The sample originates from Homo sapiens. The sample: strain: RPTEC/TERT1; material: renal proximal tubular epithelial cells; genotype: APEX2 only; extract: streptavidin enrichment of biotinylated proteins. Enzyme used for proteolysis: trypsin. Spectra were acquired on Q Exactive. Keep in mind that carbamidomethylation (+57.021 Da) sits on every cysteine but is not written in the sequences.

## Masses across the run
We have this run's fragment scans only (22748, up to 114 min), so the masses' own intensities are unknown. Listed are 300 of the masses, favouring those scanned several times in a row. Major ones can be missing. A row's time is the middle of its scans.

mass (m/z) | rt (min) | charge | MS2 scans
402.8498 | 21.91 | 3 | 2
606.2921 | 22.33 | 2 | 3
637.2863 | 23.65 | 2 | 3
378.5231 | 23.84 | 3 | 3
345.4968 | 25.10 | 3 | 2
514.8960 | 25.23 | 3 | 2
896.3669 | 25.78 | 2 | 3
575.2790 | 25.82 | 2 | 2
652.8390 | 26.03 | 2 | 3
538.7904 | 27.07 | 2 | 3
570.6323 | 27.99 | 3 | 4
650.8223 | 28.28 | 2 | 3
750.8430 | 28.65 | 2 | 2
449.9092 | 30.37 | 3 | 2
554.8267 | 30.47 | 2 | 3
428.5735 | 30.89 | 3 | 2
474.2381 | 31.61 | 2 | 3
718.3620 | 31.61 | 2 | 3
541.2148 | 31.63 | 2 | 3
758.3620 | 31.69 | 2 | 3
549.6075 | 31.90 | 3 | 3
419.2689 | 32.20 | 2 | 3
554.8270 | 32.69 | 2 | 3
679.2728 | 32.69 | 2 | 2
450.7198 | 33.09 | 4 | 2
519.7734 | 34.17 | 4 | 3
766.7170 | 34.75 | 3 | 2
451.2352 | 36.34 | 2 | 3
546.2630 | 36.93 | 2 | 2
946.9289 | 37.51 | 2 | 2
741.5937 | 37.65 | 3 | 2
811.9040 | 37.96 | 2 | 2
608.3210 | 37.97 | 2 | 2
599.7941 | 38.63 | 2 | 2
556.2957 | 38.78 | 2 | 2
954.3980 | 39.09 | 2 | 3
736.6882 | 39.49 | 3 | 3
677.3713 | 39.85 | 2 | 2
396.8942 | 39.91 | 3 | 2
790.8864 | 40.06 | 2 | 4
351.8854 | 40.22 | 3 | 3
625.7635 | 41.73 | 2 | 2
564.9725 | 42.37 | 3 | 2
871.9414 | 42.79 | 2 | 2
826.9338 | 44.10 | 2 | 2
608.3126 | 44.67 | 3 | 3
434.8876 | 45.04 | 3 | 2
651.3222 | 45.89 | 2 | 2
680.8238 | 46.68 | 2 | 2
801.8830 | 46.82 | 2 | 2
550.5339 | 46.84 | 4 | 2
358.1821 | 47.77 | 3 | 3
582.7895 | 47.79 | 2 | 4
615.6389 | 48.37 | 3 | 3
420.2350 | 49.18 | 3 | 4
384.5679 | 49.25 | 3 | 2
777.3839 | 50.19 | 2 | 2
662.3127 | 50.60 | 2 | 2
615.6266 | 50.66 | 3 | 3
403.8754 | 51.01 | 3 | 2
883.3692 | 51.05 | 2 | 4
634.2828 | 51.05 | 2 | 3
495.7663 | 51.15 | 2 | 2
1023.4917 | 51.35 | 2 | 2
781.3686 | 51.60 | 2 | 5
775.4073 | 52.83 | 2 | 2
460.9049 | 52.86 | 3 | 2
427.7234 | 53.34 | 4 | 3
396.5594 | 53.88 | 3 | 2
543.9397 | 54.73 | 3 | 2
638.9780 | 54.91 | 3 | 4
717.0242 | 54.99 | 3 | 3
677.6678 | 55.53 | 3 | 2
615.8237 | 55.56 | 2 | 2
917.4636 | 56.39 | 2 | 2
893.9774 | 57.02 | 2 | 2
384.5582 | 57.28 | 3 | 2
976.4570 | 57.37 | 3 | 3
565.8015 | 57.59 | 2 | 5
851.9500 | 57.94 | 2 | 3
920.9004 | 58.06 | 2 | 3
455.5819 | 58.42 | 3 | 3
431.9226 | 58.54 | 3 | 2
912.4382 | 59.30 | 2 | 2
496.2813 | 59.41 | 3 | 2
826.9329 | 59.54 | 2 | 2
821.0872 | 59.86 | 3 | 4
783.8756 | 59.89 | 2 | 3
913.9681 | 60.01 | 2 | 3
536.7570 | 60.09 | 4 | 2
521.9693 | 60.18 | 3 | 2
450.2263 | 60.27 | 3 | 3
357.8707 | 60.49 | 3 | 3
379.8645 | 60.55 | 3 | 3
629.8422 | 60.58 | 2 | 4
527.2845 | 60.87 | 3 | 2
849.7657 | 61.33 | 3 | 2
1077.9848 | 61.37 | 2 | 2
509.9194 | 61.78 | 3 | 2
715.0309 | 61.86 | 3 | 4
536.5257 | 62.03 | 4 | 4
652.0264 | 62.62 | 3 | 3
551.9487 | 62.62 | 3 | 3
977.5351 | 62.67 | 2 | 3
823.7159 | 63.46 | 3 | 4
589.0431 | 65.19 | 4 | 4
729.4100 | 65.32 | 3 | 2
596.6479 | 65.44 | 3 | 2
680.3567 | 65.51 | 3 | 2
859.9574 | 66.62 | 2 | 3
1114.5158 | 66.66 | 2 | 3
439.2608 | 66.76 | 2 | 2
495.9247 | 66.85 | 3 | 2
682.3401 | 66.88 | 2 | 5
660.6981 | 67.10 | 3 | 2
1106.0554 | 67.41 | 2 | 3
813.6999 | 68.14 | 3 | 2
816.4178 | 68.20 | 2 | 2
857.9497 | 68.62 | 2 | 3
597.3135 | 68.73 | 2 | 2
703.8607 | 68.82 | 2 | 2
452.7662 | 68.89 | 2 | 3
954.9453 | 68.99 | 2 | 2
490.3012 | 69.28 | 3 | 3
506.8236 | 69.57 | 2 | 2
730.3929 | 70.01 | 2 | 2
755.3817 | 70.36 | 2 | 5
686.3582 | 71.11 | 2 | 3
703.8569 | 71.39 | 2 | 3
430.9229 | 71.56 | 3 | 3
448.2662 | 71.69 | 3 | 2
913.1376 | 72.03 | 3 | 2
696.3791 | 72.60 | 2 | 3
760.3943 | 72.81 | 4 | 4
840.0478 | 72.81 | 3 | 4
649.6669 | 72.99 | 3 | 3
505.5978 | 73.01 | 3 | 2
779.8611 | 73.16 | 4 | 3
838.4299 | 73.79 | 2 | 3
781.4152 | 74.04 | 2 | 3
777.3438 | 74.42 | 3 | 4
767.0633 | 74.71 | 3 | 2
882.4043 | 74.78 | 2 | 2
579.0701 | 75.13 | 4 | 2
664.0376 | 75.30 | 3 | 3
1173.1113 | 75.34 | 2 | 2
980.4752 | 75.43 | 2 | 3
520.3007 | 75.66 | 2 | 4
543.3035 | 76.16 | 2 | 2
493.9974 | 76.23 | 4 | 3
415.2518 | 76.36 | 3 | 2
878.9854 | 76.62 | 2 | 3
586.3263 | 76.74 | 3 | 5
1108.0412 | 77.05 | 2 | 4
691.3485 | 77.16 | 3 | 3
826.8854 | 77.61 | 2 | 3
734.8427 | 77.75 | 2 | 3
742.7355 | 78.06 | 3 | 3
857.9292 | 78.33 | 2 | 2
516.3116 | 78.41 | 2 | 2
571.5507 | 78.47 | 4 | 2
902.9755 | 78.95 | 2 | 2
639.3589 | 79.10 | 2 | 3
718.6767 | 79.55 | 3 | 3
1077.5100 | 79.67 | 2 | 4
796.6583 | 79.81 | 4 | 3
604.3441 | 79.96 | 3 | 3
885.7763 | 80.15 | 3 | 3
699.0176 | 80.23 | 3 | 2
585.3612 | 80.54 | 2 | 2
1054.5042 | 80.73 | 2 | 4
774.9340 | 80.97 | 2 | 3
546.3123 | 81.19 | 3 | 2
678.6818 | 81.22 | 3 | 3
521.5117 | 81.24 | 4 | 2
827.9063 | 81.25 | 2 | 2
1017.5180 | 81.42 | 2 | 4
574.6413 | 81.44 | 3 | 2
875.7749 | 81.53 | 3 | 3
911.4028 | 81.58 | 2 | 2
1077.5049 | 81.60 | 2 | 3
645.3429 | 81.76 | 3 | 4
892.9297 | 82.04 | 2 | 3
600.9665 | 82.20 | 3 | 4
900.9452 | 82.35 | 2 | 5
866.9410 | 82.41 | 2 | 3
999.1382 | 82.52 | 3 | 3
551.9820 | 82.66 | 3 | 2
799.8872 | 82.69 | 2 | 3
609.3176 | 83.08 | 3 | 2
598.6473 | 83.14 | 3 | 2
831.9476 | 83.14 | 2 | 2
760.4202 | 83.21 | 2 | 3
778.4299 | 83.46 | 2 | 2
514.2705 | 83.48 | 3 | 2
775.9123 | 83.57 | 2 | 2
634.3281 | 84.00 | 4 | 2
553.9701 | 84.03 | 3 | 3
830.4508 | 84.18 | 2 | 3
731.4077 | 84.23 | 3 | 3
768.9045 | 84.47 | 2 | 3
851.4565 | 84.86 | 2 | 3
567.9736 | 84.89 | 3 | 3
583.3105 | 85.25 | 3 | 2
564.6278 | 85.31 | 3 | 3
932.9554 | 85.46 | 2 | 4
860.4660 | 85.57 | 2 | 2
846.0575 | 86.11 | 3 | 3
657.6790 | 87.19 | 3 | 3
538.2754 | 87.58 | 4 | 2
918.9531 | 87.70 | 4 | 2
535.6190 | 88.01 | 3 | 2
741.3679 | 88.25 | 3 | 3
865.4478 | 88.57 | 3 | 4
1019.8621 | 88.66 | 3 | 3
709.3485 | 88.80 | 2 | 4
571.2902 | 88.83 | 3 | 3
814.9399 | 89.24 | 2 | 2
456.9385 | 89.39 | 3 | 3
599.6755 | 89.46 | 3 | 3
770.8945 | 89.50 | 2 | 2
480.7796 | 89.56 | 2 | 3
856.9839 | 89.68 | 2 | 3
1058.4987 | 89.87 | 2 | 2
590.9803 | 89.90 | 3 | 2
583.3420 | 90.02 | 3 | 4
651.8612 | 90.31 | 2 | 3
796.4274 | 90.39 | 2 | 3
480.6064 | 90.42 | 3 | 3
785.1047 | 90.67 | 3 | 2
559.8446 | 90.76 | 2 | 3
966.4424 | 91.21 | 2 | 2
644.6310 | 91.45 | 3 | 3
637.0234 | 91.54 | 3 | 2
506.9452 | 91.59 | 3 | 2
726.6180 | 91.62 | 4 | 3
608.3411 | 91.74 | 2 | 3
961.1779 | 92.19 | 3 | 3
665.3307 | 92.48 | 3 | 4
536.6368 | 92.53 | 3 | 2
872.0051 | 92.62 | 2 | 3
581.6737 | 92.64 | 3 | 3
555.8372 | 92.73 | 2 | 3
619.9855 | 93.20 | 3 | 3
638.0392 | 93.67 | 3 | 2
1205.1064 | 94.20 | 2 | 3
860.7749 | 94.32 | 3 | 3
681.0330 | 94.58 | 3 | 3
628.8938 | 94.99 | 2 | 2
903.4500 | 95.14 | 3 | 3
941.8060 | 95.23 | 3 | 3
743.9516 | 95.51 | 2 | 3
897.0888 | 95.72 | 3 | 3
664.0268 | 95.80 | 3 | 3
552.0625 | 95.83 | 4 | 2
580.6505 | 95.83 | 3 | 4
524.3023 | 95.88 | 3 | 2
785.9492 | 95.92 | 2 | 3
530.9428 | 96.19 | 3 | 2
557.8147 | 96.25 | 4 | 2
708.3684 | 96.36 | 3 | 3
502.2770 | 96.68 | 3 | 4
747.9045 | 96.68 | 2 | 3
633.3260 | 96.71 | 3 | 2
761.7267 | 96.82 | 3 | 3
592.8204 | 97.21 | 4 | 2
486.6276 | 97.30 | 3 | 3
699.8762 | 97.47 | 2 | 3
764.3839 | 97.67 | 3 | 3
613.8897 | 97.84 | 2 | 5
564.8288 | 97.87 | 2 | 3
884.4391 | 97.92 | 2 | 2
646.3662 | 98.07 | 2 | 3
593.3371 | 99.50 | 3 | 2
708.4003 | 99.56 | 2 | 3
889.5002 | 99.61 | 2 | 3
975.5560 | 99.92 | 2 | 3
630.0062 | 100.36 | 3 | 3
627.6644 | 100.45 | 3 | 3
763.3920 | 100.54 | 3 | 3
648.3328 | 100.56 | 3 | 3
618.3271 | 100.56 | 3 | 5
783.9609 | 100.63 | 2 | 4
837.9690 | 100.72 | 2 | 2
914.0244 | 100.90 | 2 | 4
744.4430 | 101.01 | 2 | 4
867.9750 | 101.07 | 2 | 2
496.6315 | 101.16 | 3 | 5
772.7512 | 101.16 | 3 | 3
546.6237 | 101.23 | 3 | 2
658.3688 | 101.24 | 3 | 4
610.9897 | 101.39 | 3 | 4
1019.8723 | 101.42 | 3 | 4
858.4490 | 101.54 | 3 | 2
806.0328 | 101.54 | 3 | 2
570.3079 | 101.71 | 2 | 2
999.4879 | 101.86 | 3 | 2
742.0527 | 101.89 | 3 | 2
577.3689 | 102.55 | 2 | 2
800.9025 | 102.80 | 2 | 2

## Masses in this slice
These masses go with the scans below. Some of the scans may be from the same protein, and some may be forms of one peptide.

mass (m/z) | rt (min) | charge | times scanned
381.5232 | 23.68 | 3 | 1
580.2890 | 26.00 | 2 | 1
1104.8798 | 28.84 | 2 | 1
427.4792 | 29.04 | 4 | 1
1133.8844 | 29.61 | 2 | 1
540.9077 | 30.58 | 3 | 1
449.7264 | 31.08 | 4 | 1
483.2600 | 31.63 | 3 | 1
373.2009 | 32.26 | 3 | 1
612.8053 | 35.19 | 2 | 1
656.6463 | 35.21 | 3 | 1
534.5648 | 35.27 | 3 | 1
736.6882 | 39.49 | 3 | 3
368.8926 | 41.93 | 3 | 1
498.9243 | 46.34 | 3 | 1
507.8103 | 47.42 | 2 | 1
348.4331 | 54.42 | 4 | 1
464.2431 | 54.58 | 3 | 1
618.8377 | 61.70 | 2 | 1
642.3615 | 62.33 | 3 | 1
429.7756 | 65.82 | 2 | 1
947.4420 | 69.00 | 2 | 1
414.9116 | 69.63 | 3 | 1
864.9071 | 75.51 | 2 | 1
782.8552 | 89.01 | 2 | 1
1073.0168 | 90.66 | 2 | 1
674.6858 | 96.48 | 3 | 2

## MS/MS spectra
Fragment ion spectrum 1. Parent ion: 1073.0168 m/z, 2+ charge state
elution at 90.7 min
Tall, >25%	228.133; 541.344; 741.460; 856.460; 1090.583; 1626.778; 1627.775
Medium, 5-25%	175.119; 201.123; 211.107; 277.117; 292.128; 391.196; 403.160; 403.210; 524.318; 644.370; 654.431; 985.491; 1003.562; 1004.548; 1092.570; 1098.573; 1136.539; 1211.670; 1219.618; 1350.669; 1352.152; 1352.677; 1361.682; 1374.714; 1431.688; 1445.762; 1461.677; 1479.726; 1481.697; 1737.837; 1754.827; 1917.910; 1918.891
Interpreted peaks:
* 175.119 = y1
* 201.123 = int(SI)
* 211.107 = b2-NH3
* 228.133 = b2
* 277.117 = int(FE)
* 292.128 = int(QY)
* 391.196 = b3
* 524.318 = y5-NH3
* 541.344 = y5
* 654.431 = y6
* 741.460 = y7
* 1003.562 = y9
* 1090.583 = y10
* 1219.618 = y11
* 1350.669 = y12
* 1479.726 = y13
* 1626.778 = y14
* 1627.775 = y14 M+1
* 1754.827 = y15
* 1917.910 = y16
Hits:
1. VQYQFEMESFDSIPGLVR	very strong
Source protein: Breast cancer anti-estrogen resistance protein 3 (BCAR3, O75815)

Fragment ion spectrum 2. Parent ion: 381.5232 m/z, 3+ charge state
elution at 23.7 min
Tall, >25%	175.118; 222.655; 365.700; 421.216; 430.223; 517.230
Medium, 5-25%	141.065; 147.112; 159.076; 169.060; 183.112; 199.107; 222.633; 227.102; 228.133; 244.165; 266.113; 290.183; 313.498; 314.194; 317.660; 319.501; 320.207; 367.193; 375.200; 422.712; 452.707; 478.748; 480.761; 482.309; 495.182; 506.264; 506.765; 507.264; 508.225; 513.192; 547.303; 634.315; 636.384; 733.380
Interpreted peaks:
* 159.076 = a2
* 169.060 = b2-H2O
* 175.118 = y1
* 199.107 = int(PE-CO)
* 222.655 = y3++
* 227.102 = int(PE)
* 266.113 = b3-H2O
* 314.194 = y2-NH3
* 319.501 = y8+++
* 365.700 = y6++
* 421.216 = y7-H2O++
* 430.223 = y7++
* 478.748 = y8++
* 507.264 = y9++
* 513.192 = int(PEGND)
Hits:
1. EGPEGNDIRR	very strong
Source protein: AMP deaminase 2 (AMPD2, Q01433)

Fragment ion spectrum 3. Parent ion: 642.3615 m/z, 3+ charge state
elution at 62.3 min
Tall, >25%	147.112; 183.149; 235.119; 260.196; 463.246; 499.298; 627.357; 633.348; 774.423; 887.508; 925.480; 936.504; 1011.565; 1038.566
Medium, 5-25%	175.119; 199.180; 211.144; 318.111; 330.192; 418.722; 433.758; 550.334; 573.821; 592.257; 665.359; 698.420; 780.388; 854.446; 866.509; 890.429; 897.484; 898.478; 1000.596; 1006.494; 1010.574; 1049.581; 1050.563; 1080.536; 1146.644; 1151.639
Interpreted peaks:
* 175.119 = y1
* 183.149 = int(PI-CO)
* 211.144 = int(PI)
* 418.722 = b8-H2O++
* 463.246 = b9++
* 499.298 = y4
* 627.357 = y5
* 774.423 = y6
* 854.446 = b8
* 887.508 = y7
* 897.484 = a9
* 925.480 = b9
* 1000.596 = y8
* 1010.574 = a10
* 1038.566 = b10
Hits:
1. RPISQQSGAIIFQPINR	strong
Source protein: Breast cancer anti-estrogen resistance protein 3 (BCAR3, O75815)

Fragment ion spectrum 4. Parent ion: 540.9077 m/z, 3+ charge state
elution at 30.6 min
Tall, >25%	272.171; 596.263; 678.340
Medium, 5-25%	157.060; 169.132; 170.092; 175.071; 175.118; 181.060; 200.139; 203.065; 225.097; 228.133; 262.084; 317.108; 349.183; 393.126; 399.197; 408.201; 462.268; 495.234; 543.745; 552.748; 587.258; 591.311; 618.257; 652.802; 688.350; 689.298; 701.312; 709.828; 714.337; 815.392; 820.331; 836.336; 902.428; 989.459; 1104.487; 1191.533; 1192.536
Interpreted peaks:
* 175.071 = a2
* 175.118 = y1
* 200.139 = int(NL-CO)
* 203.065 = b2
* 225.097 = int(SH)
* 228.133 = int(NL)
* 317.108 = b3
* 349.183 = y3
* 399.197 = y7-H2O++
* 408.201 = y7++
* 462.268 = y4
* 495.234 = y9++
* 543.745 = y10-H2O++
* 552.748 = y10++
* 587.258 = y11-H2O++
* 591.311 = y5
* 596.263 = y11++
* 652.802 = y12++
* 678.340 = y6
* 701.312 = y13-NH3++
* 709.828 = y13++
* 815.392 = y7
* 902.428 = y8
* 989.459 = y9
* 1104.487 = y10
* 1191.533 = y11
* 1192.536 = y11 M+1
Hits:
1. SDNLSDSSHSEISSR	very strong
Source protein: Rap guanine nucleotide exchange factor 6 (RAPGEF6, Q8TEU7)

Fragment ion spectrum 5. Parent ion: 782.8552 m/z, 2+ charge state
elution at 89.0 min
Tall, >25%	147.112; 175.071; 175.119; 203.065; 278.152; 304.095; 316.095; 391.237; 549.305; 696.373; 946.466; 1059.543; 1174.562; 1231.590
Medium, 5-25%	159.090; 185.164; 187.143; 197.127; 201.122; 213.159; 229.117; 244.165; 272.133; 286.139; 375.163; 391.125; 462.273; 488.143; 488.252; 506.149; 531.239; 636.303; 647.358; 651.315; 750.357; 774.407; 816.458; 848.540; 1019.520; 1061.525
Interpreted peaks:
* 147.112 = y1
* 175.071 = a2
* 201.122 = int(DL-CO)
* 203.065 = b2
* 229.117 = int(DL)
* 278.152 = y2
* 286.139 = int(GDL)
* 304.095 = int(MGD)
* 316.095 = b3-H2O
* 391.125 = b4
* 391.237 = y3
* 462.273 = y4
* 488.143 = b5-H2O
* 506.149 = b5
* 549.305 = y5
* 696.373 = y6
* 946.466 = y8
* 1059.543 = y9
* 1174.562 = y10
* 1231.590 = y11
Hits:
1. DSMGDLYSFSALMK	very strong
Source protein: Breast cancer anti-estrogen resistance protein 3 (BCAR3, O75815)

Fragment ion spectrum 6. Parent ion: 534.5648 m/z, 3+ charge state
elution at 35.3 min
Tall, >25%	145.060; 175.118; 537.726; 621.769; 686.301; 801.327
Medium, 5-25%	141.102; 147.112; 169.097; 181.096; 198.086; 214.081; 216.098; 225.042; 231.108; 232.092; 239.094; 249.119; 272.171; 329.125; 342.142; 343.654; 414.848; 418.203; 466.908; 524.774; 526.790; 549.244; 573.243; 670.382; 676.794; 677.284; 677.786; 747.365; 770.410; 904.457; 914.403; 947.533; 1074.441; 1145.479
Interpreted peaks:
* 141.102 = int(PA-CO)
* 145.060 = b2
* 169.097 = int(PA)
* 175.118 = y1
* 198.086 = int(SQ-H2O)
* 214.081 = b3-H2O
* 216.098 = int(SQ)
* 232.092 = b3
* 329.125 = int(PAC)
* 342.142 = b4-H2O
* 343.654 = y5++
* 418.203 = y3
* 537.726 = y8++
* 549.244 = y4
* 573.243 = y9++
* 621.769 = y10++
* 676.794 = y11-H2O++
* 677.284 = y11-NH3++
* 677.786 = y11-NH3++ M+1
* 686.301 = y5
* 801.327 = y6
* 1074.441 = y8
* 1145.479 = y9
Hits:
1. SGSQPACLDHMQDR	very strong
Source protein: Breast cancer anti-estrogen resistance protein 3 (BCAR3, O75815)

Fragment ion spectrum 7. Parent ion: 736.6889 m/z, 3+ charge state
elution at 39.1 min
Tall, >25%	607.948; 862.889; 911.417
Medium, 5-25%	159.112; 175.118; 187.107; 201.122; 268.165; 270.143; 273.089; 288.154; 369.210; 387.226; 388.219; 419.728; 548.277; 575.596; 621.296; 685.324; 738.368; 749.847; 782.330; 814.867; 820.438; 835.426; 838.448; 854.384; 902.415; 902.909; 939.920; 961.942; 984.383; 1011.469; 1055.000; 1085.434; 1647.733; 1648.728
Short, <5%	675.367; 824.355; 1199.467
Interpreted peaks:
* 159.112 = a2
* 175.118 = y1
* 187.107 = b2
* 201.122 = int(VT)
* 268.165 = b3-H2O
* 270.143 = int(SVT-H2O)
* 288.154 = int(SVT)
* 369.210 = y6++
* 387.226 = b4
* 419.728 = y7++
* 685.324 = y12++
* 749.847 = y13++
* 820.438 = y7-H2O
* 838.448 = y7
* 854.384 = y15-NH3++
* 862.889 = y15++
* 902.415 = b17-H2O++
* 902.909 = b17-NH3++
* 911.417 = b17++
* 961.942 = y17++
* 1011.469 = y18++
* 1055.000 = y19++
* 1647.733 = b16-H2O
* 1648.728 = b16-NH3
Hits:
1. VSVTPPEESQNSDTPPRPDR	very strong
Source protein: Tyrosine-protein phosphatase non-receptor type 12 (PTPN12, Q05209)

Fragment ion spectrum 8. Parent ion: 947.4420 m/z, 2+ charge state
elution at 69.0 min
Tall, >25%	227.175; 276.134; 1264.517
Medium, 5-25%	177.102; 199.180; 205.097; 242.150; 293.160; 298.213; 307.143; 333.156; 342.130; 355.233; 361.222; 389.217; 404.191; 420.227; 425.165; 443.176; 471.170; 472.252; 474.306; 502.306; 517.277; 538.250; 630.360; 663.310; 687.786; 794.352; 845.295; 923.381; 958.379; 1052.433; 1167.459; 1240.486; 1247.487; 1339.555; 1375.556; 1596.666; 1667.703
Interpreted peaks:
* 177.102 = int(GF-CO)
* 199.180 = a2
* 205.097 = int(GF)
* 227.175 = b2
* 242.150 = int(LAG)
* 276.134 = int(FQ)
* 298.213 = b3
* 307.143 = y2
* 333.156 = int(GFQ)
* 342.130 = int(PDE)
* 355.233 = b4
* 389.217 = int(LAGF)
* 404.191 = int(AGFQ)
* 420.227 = y3
* 471.170 = int(PDEE)
* 474.306 = a5
* 502.306 = b5
* 630.360 = b6
* 663.310 = y5
* 687.786 = y11-H2O++
* 794.352 = y6
* 1052.433 = y8
* 1167.459 = y9
* 1247.487 = y10-NH3
* 1264.517 = y10
* 1375.556 = y11-NH3
* 1596.666 = y13
* 1667.703 = y14
Hits:
1. ILAGFQPDEEMNEICK	very strong
Source protein: Breast cancer anti-estrogen resistance protein 3 (BCAR3, O75815)

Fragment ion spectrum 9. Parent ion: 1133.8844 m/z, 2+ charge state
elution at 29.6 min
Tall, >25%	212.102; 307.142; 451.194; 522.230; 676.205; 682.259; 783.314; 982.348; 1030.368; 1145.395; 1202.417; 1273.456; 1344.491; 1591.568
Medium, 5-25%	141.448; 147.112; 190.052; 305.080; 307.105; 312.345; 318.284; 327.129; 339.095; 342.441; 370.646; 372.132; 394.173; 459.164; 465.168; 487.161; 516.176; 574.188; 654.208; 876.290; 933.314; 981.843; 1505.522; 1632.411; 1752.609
Interpreted peaks:
* 147.112 = y1
* 190.052 = b1
* 212.102 = int(PN)
* 305.080 = b2
* 307.142 = y2
* 327.129 = int(DPN)
* 372.132 = int(PNC)
* 394.173 = y3
* 451.194 = y4
* 459.164 = int(PNCS)
* 487.161 = int(DPNC)
* 516.176 = b4
* 522.230 = y5
* 676.205 = b5
* 682.259 = y6
* 783.314 = y7
* 876.290 = y16++
* 933.314 = y17++
* 981.843 = y18++
* 982.348 = y18++ M+1
* 1030.368 = y9
* 1145.395 = y10
* 1202.417 = y11
* 1273.456 = y12
* 1344.491 = y13
* 1591.568 = y15
Hits:
1. [Acetyl]-M[Oxidation]DPNCSCAAGDSCTCAGSCK	very strong
Source protein: Metallothionein-2 (MT2A, P02795)

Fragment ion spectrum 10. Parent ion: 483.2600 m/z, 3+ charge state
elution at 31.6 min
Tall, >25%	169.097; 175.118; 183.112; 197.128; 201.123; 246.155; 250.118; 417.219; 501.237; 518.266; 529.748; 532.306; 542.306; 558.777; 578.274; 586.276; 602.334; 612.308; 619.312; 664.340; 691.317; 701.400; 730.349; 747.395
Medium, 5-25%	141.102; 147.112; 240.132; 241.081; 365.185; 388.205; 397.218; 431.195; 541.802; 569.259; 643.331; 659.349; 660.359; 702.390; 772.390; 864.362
Interpreted peaks:
* 175.118 = y1
* 246.155 = y2
* 250.118 = a2
* 365.185 = y7-H2O++
* 417.219 = y4
* 501.237 = y5-NH3
* 518.266 = y5
* 619.312 = y6
* 701.400 = b6
* 730.349 = y7-NH3
Hits:
1. NYKPVVQTTGNAR	very strong
Source protein: Neutral cholesterol ester hydrolase 1 (NCEH1, Q6PIU2)

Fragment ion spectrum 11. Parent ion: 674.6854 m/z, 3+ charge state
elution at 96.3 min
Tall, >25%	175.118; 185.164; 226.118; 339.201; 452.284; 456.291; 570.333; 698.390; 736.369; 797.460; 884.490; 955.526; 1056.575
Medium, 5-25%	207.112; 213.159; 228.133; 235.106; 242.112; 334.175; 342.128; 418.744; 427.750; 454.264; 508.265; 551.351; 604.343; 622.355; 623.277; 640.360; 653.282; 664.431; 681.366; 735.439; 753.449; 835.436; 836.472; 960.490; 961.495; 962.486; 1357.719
Interpreted peaks:
* 175.118 = y1
* 207.112 = a2
* 235.106 = b2
* 334.175 = b3
* 508.265 = y3
* 736.369 = y5
* 835.436 = y6
Hits:
1. AYVATQGPLANTVIDFWR	strong
Source protein: Tyrosine-protein phosphatase non-receptor type 12 (PTPN12, Q05209)
Probable co-eluting peptide: VLPQLISTITASVQNPALR, charge 3, m/z 674.40; its peaks: b2 213.159, y4 456.291, b5 551.351, y5 570.333, b6 664.431, y6 698.390, y7 797.460, y8 884.490, y9 955.526, y10 1056.575

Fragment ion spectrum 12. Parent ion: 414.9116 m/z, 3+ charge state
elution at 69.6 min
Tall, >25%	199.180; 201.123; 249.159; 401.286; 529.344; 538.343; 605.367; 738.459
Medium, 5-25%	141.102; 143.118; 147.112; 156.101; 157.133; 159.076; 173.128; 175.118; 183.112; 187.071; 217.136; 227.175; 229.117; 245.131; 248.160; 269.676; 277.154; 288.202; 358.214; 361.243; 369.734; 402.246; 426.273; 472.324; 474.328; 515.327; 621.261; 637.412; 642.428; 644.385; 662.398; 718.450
Interpreted peaks:
* 175.118 = y1
* 199.180 = int(II-CO)
* 201.123 = a2
* 227.175 = int(II)
* 229.117 = b2
* 249.159 = int(IY-CO)
* 269.676 = y4++
* 277.154 = int(IY)
* 288.202 = y2
* 369.734 = y6++
* 401.286 = y3
* 426.273 = y7++
* 538.343 = y4
* 637.412 = y5
* 738.459 = y6
Hits:
1. DIYITVHIIR	very strong
Source protein: Dedicator of cytokinesis protein 4 (DOCK4, Q8N1I0)

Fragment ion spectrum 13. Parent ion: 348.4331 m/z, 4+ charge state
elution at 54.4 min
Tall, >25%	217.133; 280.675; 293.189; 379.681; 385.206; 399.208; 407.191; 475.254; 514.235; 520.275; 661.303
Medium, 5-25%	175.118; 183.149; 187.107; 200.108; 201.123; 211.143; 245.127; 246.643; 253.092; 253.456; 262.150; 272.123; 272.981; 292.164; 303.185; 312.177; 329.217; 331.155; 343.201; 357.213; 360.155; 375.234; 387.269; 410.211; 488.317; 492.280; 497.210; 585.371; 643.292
Interpreted peaks:
* 175.118 = y1
* 183.149 = int(LP-CO)
* 200.108 = y3++
* 211.143 = int(LP)
* 217.133 = int(PF-CO)
* 245.127 = int(PF)
* 253.092 = int(DH)
* 253.456 = y6+++
* 262.150 = y2
* 292.164 = b2
* 331.155 = y5++
* 357.213 = int(KDI)
* 360.155 = int(PFD)
* 379.681 = y6++
* 399.208 = y3
* 407.191 = b3
* 492.280 = a4
* 497.210 = y4-NH3
* 514.235 = y4
* 520.275 = b4
* 643.292 = y5-H2O
* 661.303 = y5
Hits:
1. YKDILPFDHSR	very strong
Source protein: Tyrosine-protein phosphatase non-receptor type 12 (PTPN12, Q05209)

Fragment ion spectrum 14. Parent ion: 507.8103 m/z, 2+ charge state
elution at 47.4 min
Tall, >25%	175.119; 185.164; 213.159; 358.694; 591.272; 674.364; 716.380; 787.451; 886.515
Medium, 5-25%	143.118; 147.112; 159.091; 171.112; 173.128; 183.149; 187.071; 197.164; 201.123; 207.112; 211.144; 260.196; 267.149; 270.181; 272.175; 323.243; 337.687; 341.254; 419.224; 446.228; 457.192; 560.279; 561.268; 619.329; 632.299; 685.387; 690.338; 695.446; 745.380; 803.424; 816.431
Interpreted peaks:
* 175.119 = y1
* 211.144 = b2-NH3
* 323.243 = b3-H2O
* 337.687 = y6++
* 341.254 = b3
* 560.279 = y5-NH3
* 674.364 = y6
* 787.451 = y7
* 886.515 = y8
Hits:
1. KVLPMSIAR	very strong
Source protein: Tyrosine-protein phosphatase non-receptor type 12 (PTPN12, Q05209)

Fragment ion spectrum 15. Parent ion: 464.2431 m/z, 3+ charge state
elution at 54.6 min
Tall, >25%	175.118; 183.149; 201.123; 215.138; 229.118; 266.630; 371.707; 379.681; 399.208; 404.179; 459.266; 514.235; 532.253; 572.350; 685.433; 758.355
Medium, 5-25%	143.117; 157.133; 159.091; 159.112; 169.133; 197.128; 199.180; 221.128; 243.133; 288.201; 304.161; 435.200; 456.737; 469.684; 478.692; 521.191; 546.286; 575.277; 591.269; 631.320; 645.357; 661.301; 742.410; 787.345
Same neutral mass as scan 13, at another charge and at about the same time. Recurring here: that scan's y1, y3, y4, y5 and y6++.
Interpreted peaks:
* 175.118 = y1
* 379.681 = y6++
* 399.208 = y3
* 514.235 = y4
* 661.301 = y5
* 758.355 = y6
Hits:
1. YKDILPFDHSR	very strong
Source protein: Tyrosine-protein phosphatase non-receptor type 12 (PTPN12, Q05209)

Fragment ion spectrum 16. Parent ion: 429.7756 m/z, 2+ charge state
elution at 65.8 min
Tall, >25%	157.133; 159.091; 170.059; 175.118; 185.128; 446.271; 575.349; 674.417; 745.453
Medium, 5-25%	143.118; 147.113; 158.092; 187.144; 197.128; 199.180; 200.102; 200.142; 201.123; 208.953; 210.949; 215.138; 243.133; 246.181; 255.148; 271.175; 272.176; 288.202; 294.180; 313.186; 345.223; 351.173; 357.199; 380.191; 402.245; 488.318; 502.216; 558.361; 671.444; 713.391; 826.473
Interpreted peaks:
* 157.133 = a2
* 158.092 = y1-NH3
* 175.118 = y1
* 185.128 = b2
* 201.123 = int(SL)
* 271.175 = y2-NH3
* 288.202 = y2
* 488.318 = y4
* 575.349 = y5
* 674.417 = y6
* 745.453 = y7
Hits:
1. LAVSSLLR	very strong
Source protein: Protein MON2 homolog (MON2, Q7Z3U7)

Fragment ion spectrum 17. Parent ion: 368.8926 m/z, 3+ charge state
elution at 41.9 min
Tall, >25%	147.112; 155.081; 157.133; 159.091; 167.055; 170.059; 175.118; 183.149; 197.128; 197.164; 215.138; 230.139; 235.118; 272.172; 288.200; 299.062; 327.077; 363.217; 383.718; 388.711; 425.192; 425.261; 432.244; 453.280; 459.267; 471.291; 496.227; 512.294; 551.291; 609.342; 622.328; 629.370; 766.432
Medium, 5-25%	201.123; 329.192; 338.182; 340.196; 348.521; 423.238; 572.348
Interpreted peaks:
* 175.118 = y1
* 230.139 = y4++
* 288.200 = y2
* 363.217 = prec-NH3+++
* 383.718 = y7++
* 432.244 = y8++
* 459.267 = y4
* 572.348 = y5
* 629.370 = y6
* 766.432 = y7
Hits:
1. KLPHGLGNLR	very strong
Source protein: Leucine-rich repeat protein SHOC-2 (SHOC2, Q9UQ13)

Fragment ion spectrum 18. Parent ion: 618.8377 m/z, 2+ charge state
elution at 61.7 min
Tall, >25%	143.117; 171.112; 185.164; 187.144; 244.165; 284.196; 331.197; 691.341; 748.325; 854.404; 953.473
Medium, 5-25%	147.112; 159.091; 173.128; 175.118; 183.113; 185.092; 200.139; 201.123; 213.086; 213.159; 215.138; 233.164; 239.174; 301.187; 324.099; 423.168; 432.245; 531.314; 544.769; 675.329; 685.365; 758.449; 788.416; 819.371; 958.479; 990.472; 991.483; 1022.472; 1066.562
Interpreted peaks:
* 143.117 = a2
* 147.112 = y1
* 171.112 = b2
* 173.128 = int(VT-CO)
* 183.113 = int(VT-H2O)
* 185.092 = int(SP)
* 185.164 = int(IV-CO)
* 201.123 = int(VT)
* 213.159 = int(IV)
* 244.165 = y2
* 284.196 = b3
* 324.099 = int(YC)
* 331.197 = y3
* 423.168 = int(VYC)
* 432.245 = y4
* 531.314 = y5
* 691.341 = y6
* 854.404 = y7
* 953.473 = y8
* 1066.562 = y9
Hits:
1. GLIVYCVTSPK	very strong
Source protein: Rap guanine nucleotide exchange factor 6 (RAPGEF6, Q8TEU7)

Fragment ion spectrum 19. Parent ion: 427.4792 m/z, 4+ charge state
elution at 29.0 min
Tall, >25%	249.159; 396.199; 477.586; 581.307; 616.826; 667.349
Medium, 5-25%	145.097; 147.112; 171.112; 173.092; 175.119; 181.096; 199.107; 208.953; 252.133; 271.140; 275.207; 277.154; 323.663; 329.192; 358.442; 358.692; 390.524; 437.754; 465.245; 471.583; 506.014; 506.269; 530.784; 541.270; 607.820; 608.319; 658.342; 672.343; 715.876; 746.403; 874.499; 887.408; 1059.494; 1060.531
Interpreted peaks:
* 145.097 = int(TA-CO)
* 147.112 = y1
* 171.112 = int(PT-CO)
* 173.092 = int(TA)
* 181.096 = int(PT-H2O)
* 199.107 = int(PT)
* 249.159 = a2
* 275.207 = y2
* 277.154 = b2
* 358.442 = y13++++
* 358.692 = y13++++ M+1
* 437.754 = y7++
* 477.586 = y13+++
* 530.784 = y9++
* 581.307 = y10++
* 607.820 = y11-H2O++
* 608.319 = y11-NH3++
* 616.826 = y11++
* 658.342 = y12-H2O++
* 667.349 = y12++
* 715.876 = y13++
* 746.403 = y6
* 874.499 = y7
Hits:
1. IYPTATGEKEENVKK	very strong
Source protein: Tyrosine-protein phosphatase non-receptor type 12 (PTPN12, Q05209)

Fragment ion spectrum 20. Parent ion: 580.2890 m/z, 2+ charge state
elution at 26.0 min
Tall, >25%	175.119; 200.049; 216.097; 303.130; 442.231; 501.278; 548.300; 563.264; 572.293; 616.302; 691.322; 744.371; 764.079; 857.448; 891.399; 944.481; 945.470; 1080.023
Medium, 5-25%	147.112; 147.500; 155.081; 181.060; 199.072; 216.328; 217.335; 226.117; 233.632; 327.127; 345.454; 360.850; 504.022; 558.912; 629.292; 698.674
Interpreted peaks:
* 175.119 = y1
* 199.072 = b2-NH3
* 216.097 = b2
* 303.130 = b3
* 501.278 = y4
* 616.302 = y5
* 857.448 = y7
* 944.481 = y8
Hits:
1. SQSLQDQPTR	very strong
Source protein: Misshapen-like kinase 1 (MINK1, Q8N4C8)

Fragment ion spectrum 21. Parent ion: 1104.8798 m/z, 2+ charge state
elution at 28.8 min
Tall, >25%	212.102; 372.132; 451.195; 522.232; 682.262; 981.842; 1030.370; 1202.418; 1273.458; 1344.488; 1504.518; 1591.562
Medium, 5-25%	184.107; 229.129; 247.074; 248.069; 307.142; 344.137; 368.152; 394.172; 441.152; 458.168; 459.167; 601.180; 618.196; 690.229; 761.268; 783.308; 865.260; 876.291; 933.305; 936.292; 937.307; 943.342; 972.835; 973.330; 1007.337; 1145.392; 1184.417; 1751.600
Against scan 9, the neutral mass is about 58.01 Da lighter. Recurring here: scan 9's y10, y11, y12, y13, y15, y16++, y17++ and y18++. Shifted by that mass: scan 9's b2 to 247.074, b4 to 458.168, b5 to 618.196.
Interpreted peaks:
* 184.107 = int(PN-CO)
* 212.102 = int(PN)
* 247.074 = b2
* 248.069 = int(CS)
* 307.142 = y2
* 372.132 = int(PNC)
* 394.172 = y3
* 451.195 = y4
* 458.168 = b4
* 459.167 = int(PNCS)
* 522.232 = y5
* 601.180 = b5-NH3
* 618.196 = b5
* 682.262 = y6
* 690.229 = int(PNCSCA)
* 783.308 = y7
* 865.260 = b7
* 876.291 = y16++
* 933.305 = y17++
* 936.292 = b8
* 943.342 = y8
* 972.835 = y18-H2O++
* 973.330 = y18-NH3++
* 981.842 = y18++
* 1007.337 = b9
* 1030.370 = y9
* 1145.392 = y10
* 1184.417 = y11-H2O
* 1202.418 = y11
* 1273.458 = y12
* 1344.488 = y13
* 1504.518 = y14
* 1591.562 = y15
* 1751.600 = y16
Hits:
1. MDPNCSCAAGDSCTCAGSCK	very strong
Source protein: Metallothionein-2 (MT2A, P02795)

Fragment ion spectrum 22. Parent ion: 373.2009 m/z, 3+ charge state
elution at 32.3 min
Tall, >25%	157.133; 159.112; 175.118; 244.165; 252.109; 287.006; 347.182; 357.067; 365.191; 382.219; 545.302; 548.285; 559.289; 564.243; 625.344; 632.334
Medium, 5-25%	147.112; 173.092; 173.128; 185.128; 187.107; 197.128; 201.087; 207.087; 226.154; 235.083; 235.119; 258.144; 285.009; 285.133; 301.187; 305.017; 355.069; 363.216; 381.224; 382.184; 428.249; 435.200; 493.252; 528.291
Interpreted peaks:
* 147.112 = y1
* 226.154 = y2-H2O
* 235.083 = b2-NH3
* 244.165 = y2
* 252.109 = b2
* 347.182 = b3-H2O
* 365.191 = b3
* 381.224 = y3
* 382.184 = int(PFH)
* 493.252 = b4
* 528.291 = y4
* 625.344 = y5
Hits:
1. HNLQPFHPK	very strong
Source protein: Rap guanine nucleotide exchange factor 6 (RAPGEF6, Q8TEU7)

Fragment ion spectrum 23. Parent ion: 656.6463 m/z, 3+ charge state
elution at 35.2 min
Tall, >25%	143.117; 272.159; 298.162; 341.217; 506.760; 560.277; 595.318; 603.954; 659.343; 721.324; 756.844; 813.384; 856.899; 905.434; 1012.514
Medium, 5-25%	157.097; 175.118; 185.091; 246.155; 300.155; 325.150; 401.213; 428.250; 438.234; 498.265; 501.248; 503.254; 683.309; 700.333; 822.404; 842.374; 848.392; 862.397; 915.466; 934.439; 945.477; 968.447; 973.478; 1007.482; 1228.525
Interpreted peaks:
* 157.097 = int(PS-CO)
* 175.118 = y1
* 185.091 = int(PS)
* 272.159 = int(SLA)
* 298.162 = y5++
* 325.150 = b4-H2O
* 401.213 = y3
* 438.234 = b5-H2O
* 498.265 = y4
* 595.318 = y5
* 603.954 = y17+++
* 721.324 = y13++
* 756.844 = y14++
* 813.384 = y15++
* 842.374 = y7
* 848.392 = y16-NH3++
* 856.899 = y16++
* 905.434 = y17++
* 1228.525 = y11
Hits:
1. TGPSLAGRPSSDSCPPPER	very strong
Source protein: Ras association domain-containing protein 7 (RASSF7, Q02833)

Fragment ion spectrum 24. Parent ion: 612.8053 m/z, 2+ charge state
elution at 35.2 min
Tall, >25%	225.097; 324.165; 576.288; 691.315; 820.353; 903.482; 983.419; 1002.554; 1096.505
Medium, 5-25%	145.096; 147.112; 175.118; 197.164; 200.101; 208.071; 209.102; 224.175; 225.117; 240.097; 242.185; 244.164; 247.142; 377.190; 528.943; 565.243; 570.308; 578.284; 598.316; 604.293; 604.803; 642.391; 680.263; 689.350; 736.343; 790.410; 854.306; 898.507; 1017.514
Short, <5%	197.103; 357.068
Interpreted peaks:
* 175.118 = y1
* 200.101 = int(AQ)
* 224.175 = b2-H2O
* 242.185 = b2
* 377.190 = y3
* 576.288 = y5
* 604.293 = prec-NH3++
* 691.315 = y6
* 820.353 = y7
* 983.419 = y8
* 1096.505 = y9
Hits:
1. KLYEDAQMAR	very strong
Source protein: Rap guanine nucleotide exchange factor 6 (RAPGEF6, Q8TEU7) (or a close relative)

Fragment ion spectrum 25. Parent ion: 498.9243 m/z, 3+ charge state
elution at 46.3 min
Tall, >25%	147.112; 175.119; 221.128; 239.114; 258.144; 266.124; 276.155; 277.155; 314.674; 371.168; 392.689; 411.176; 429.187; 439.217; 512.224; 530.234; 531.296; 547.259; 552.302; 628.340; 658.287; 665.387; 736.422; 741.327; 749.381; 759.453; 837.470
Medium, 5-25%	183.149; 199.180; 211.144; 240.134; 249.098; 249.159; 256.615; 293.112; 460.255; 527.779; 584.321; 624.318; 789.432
Interpreted peaks:
* 147.112 = y1
* 249.098 = b2-NH3
* 249.159 = int(LY-CO)
* 256.615 = b4-H2O++
* 258.144 = y2-H2O
* 266.124 = b2
* 276.155 = y2
* 277.155 = int(LY)
* 293.112 = int(YE)
* 371.168 = b6-H2O++
* 411.176 = b3-H2O
* 429.187 = b3
* 439.217 = y3
* 512.224 = b4-H2O
* 530.234 = b4
* 552.302 = y4
* 658.287 = b5
* 665.387 = y5
* 736.422 = y6
* 741.327 = b6-H2O
* 837.470 = y7
Hits:
1. HQYTQTAILYEK	very strong
Source protein: Breast cancer anti-estrogen resistance protein 3 (BCAR3, O75815)

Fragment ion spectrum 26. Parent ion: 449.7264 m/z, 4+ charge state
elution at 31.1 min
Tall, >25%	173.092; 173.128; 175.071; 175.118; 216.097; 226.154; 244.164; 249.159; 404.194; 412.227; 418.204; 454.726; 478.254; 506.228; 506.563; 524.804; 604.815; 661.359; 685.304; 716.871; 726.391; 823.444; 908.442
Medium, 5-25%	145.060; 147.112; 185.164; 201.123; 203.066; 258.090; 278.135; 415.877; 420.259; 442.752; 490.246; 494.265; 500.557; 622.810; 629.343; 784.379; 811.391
Interpreted peaks:
* 145.060 = b2
* 147.112 = y1
* 404.194 = y3
* 412.227 = y7++
* 420.259 = int(PKPP)
* 524.804 = y9++
* 604.815 = y10++
* 629.343 = y5
* 661.359 = y11++
* 716.871 = y12-NH3++
* 726.391 = y6
* 823.444 = y7
Hits:
1. GSDSQLCPKPPPKPCK	very strong
Source protein: Breast cancer anti-estrogen resistance protein 3 (BCAR3, O75815)

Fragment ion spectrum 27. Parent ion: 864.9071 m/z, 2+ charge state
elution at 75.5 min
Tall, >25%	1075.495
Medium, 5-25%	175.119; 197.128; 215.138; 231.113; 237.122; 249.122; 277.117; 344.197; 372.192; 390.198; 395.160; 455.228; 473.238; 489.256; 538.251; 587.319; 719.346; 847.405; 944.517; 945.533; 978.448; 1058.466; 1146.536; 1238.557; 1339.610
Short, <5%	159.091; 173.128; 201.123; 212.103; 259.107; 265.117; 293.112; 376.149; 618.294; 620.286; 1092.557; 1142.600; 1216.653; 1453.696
Interpreted peaks:
* 159.091 = imm W
* 175.119 = y1
* 197.128 = int(LT-H2O)
* 215.138 = int(LT)
* 237.122 = int(TY-CO)
* 249.122 = a2
* 259.107 = b2-H2O
* 265.117 = int(TY)
* 277.117 = b2
* 372.192 = b3-H2O
* 390.198 = b3
* 473.238 = b4-H2O
* 489.256 = y3
* 538.251 = y8++
* 618.294 = y4
* 719.346 = y5
* 847.405 = y6
* 978.448 = y7
* 1058.466 = y8-NH3
* 1075.495 = y8
* 1238.557 = y9
* 1339.610 = y10
Hits:
1. EFLTYPMQTEWQR	very strong
Source protein: Dedicator of cytokinesis protein 4 (DOCK4, Q8N1I0)

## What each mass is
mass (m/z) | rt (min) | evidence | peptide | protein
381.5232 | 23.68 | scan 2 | EGPEGNDIRR | AMPD2
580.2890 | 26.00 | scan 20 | SQSLQDQPTR | MINK1
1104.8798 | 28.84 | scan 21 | MDPNCSCAAGDSCTCAGSCK | MT2A
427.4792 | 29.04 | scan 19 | IYPTATGEKEENVKK | PTPN12
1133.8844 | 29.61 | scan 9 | [Acetyl]-M[Oxidation]DPNCSCAAGDSCTCAGSCK | MT2A
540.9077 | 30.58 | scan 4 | SDNLSDSSHSEISSR | RAPGEF6
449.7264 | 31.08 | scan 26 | GSDSQLCPKPPPKPCK | BCAR3
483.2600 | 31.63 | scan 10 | NYKPVVQTTGNAR | NCEH1
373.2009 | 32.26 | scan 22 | HNLQPFHPK | RAPGEF6
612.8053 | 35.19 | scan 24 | KLYEDAQMAR | RAPGEF6 (or a close relative)
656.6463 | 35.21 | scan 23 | TGPSLAGRPSSDSCPPPER | RASSF7
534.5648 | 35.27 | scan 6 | SGSQPACLDHMQDR | BCAR3
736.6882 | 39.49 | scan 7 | VSVTPPEESQNSDTPPRPDR | PTPN12
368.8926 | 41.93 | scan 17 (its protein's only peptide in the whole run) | KLPHGLGNLR | SHOC2 (rests on one peptide)
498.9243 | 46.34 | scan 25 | HQYTQTAILYEK | BCAR3
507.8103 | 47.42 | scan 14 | KVLPMSIAR | PTPN12
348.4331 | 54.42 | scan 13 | YKDILPFDHSR | PTPN12
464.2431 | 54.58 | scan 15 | YKDILPFDHSR | PTPN12
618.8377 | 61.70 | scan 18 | GLIVYCVTSPK | RAPGEF6
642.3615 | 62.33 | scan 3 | RPISQQSGAIIFQPINR | BCAR3
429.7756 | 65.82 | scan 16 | LAVSSLLR | MON2
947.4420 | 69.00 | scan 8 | ILAGFQPDEEMNEICK | BCAR3
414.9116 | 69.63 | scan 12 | DIYITVHIIR | DOCK4
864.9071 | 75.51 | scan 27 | EFLTYPMQTEWQR | DOCK4
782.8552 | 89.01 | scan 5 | DSMGDLYSFSALMK | BCAR3
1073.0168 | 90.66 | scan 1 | VQYQFEMESFDSIPGLVR | BCAR3
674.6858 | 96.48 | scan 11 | AYVATQGPLANTVIDFWR | PTPN12

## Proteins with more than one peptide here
- Scans 1, 3, 5, 6, 8, 25 and 26: 7 peptides of Breast cancer anti-estrogen resistance protein 3 (BCAR3, O75815). These scans cover residues 215-232, 239-255, 315-328, 394-409, 639-652, 671-682 and 764-779 of its 825 residues.
- Scans 4, 18, 22 and 24: 4 peptides of Rap guanine nucleotide exchange factor 6 (RAPGEF6, Q8TEU7). These scans cover residues 1100-1109, 1258-1272, 1486-1496 and 1573-1581 of its 1601 residues. 1 of the peptides could also come from a close relative.
- Scans 7, 11, 13, 14, 15 and 19: 5 peptides of Tyrosine-protein phosphatase non-receptor type 12 (PTPN12, Q05209). These scans cover residues 47-61, 64-74, 102-119, 506-525 and 644-652 of its 780 residues.
- Scans 12 and 27: 2 peptides of Dedicator of cytokinesis protein 4 (DOCK4, Q8N1I0). These scans cover residues 271-280 and 1239-1251 of its 1966 residues.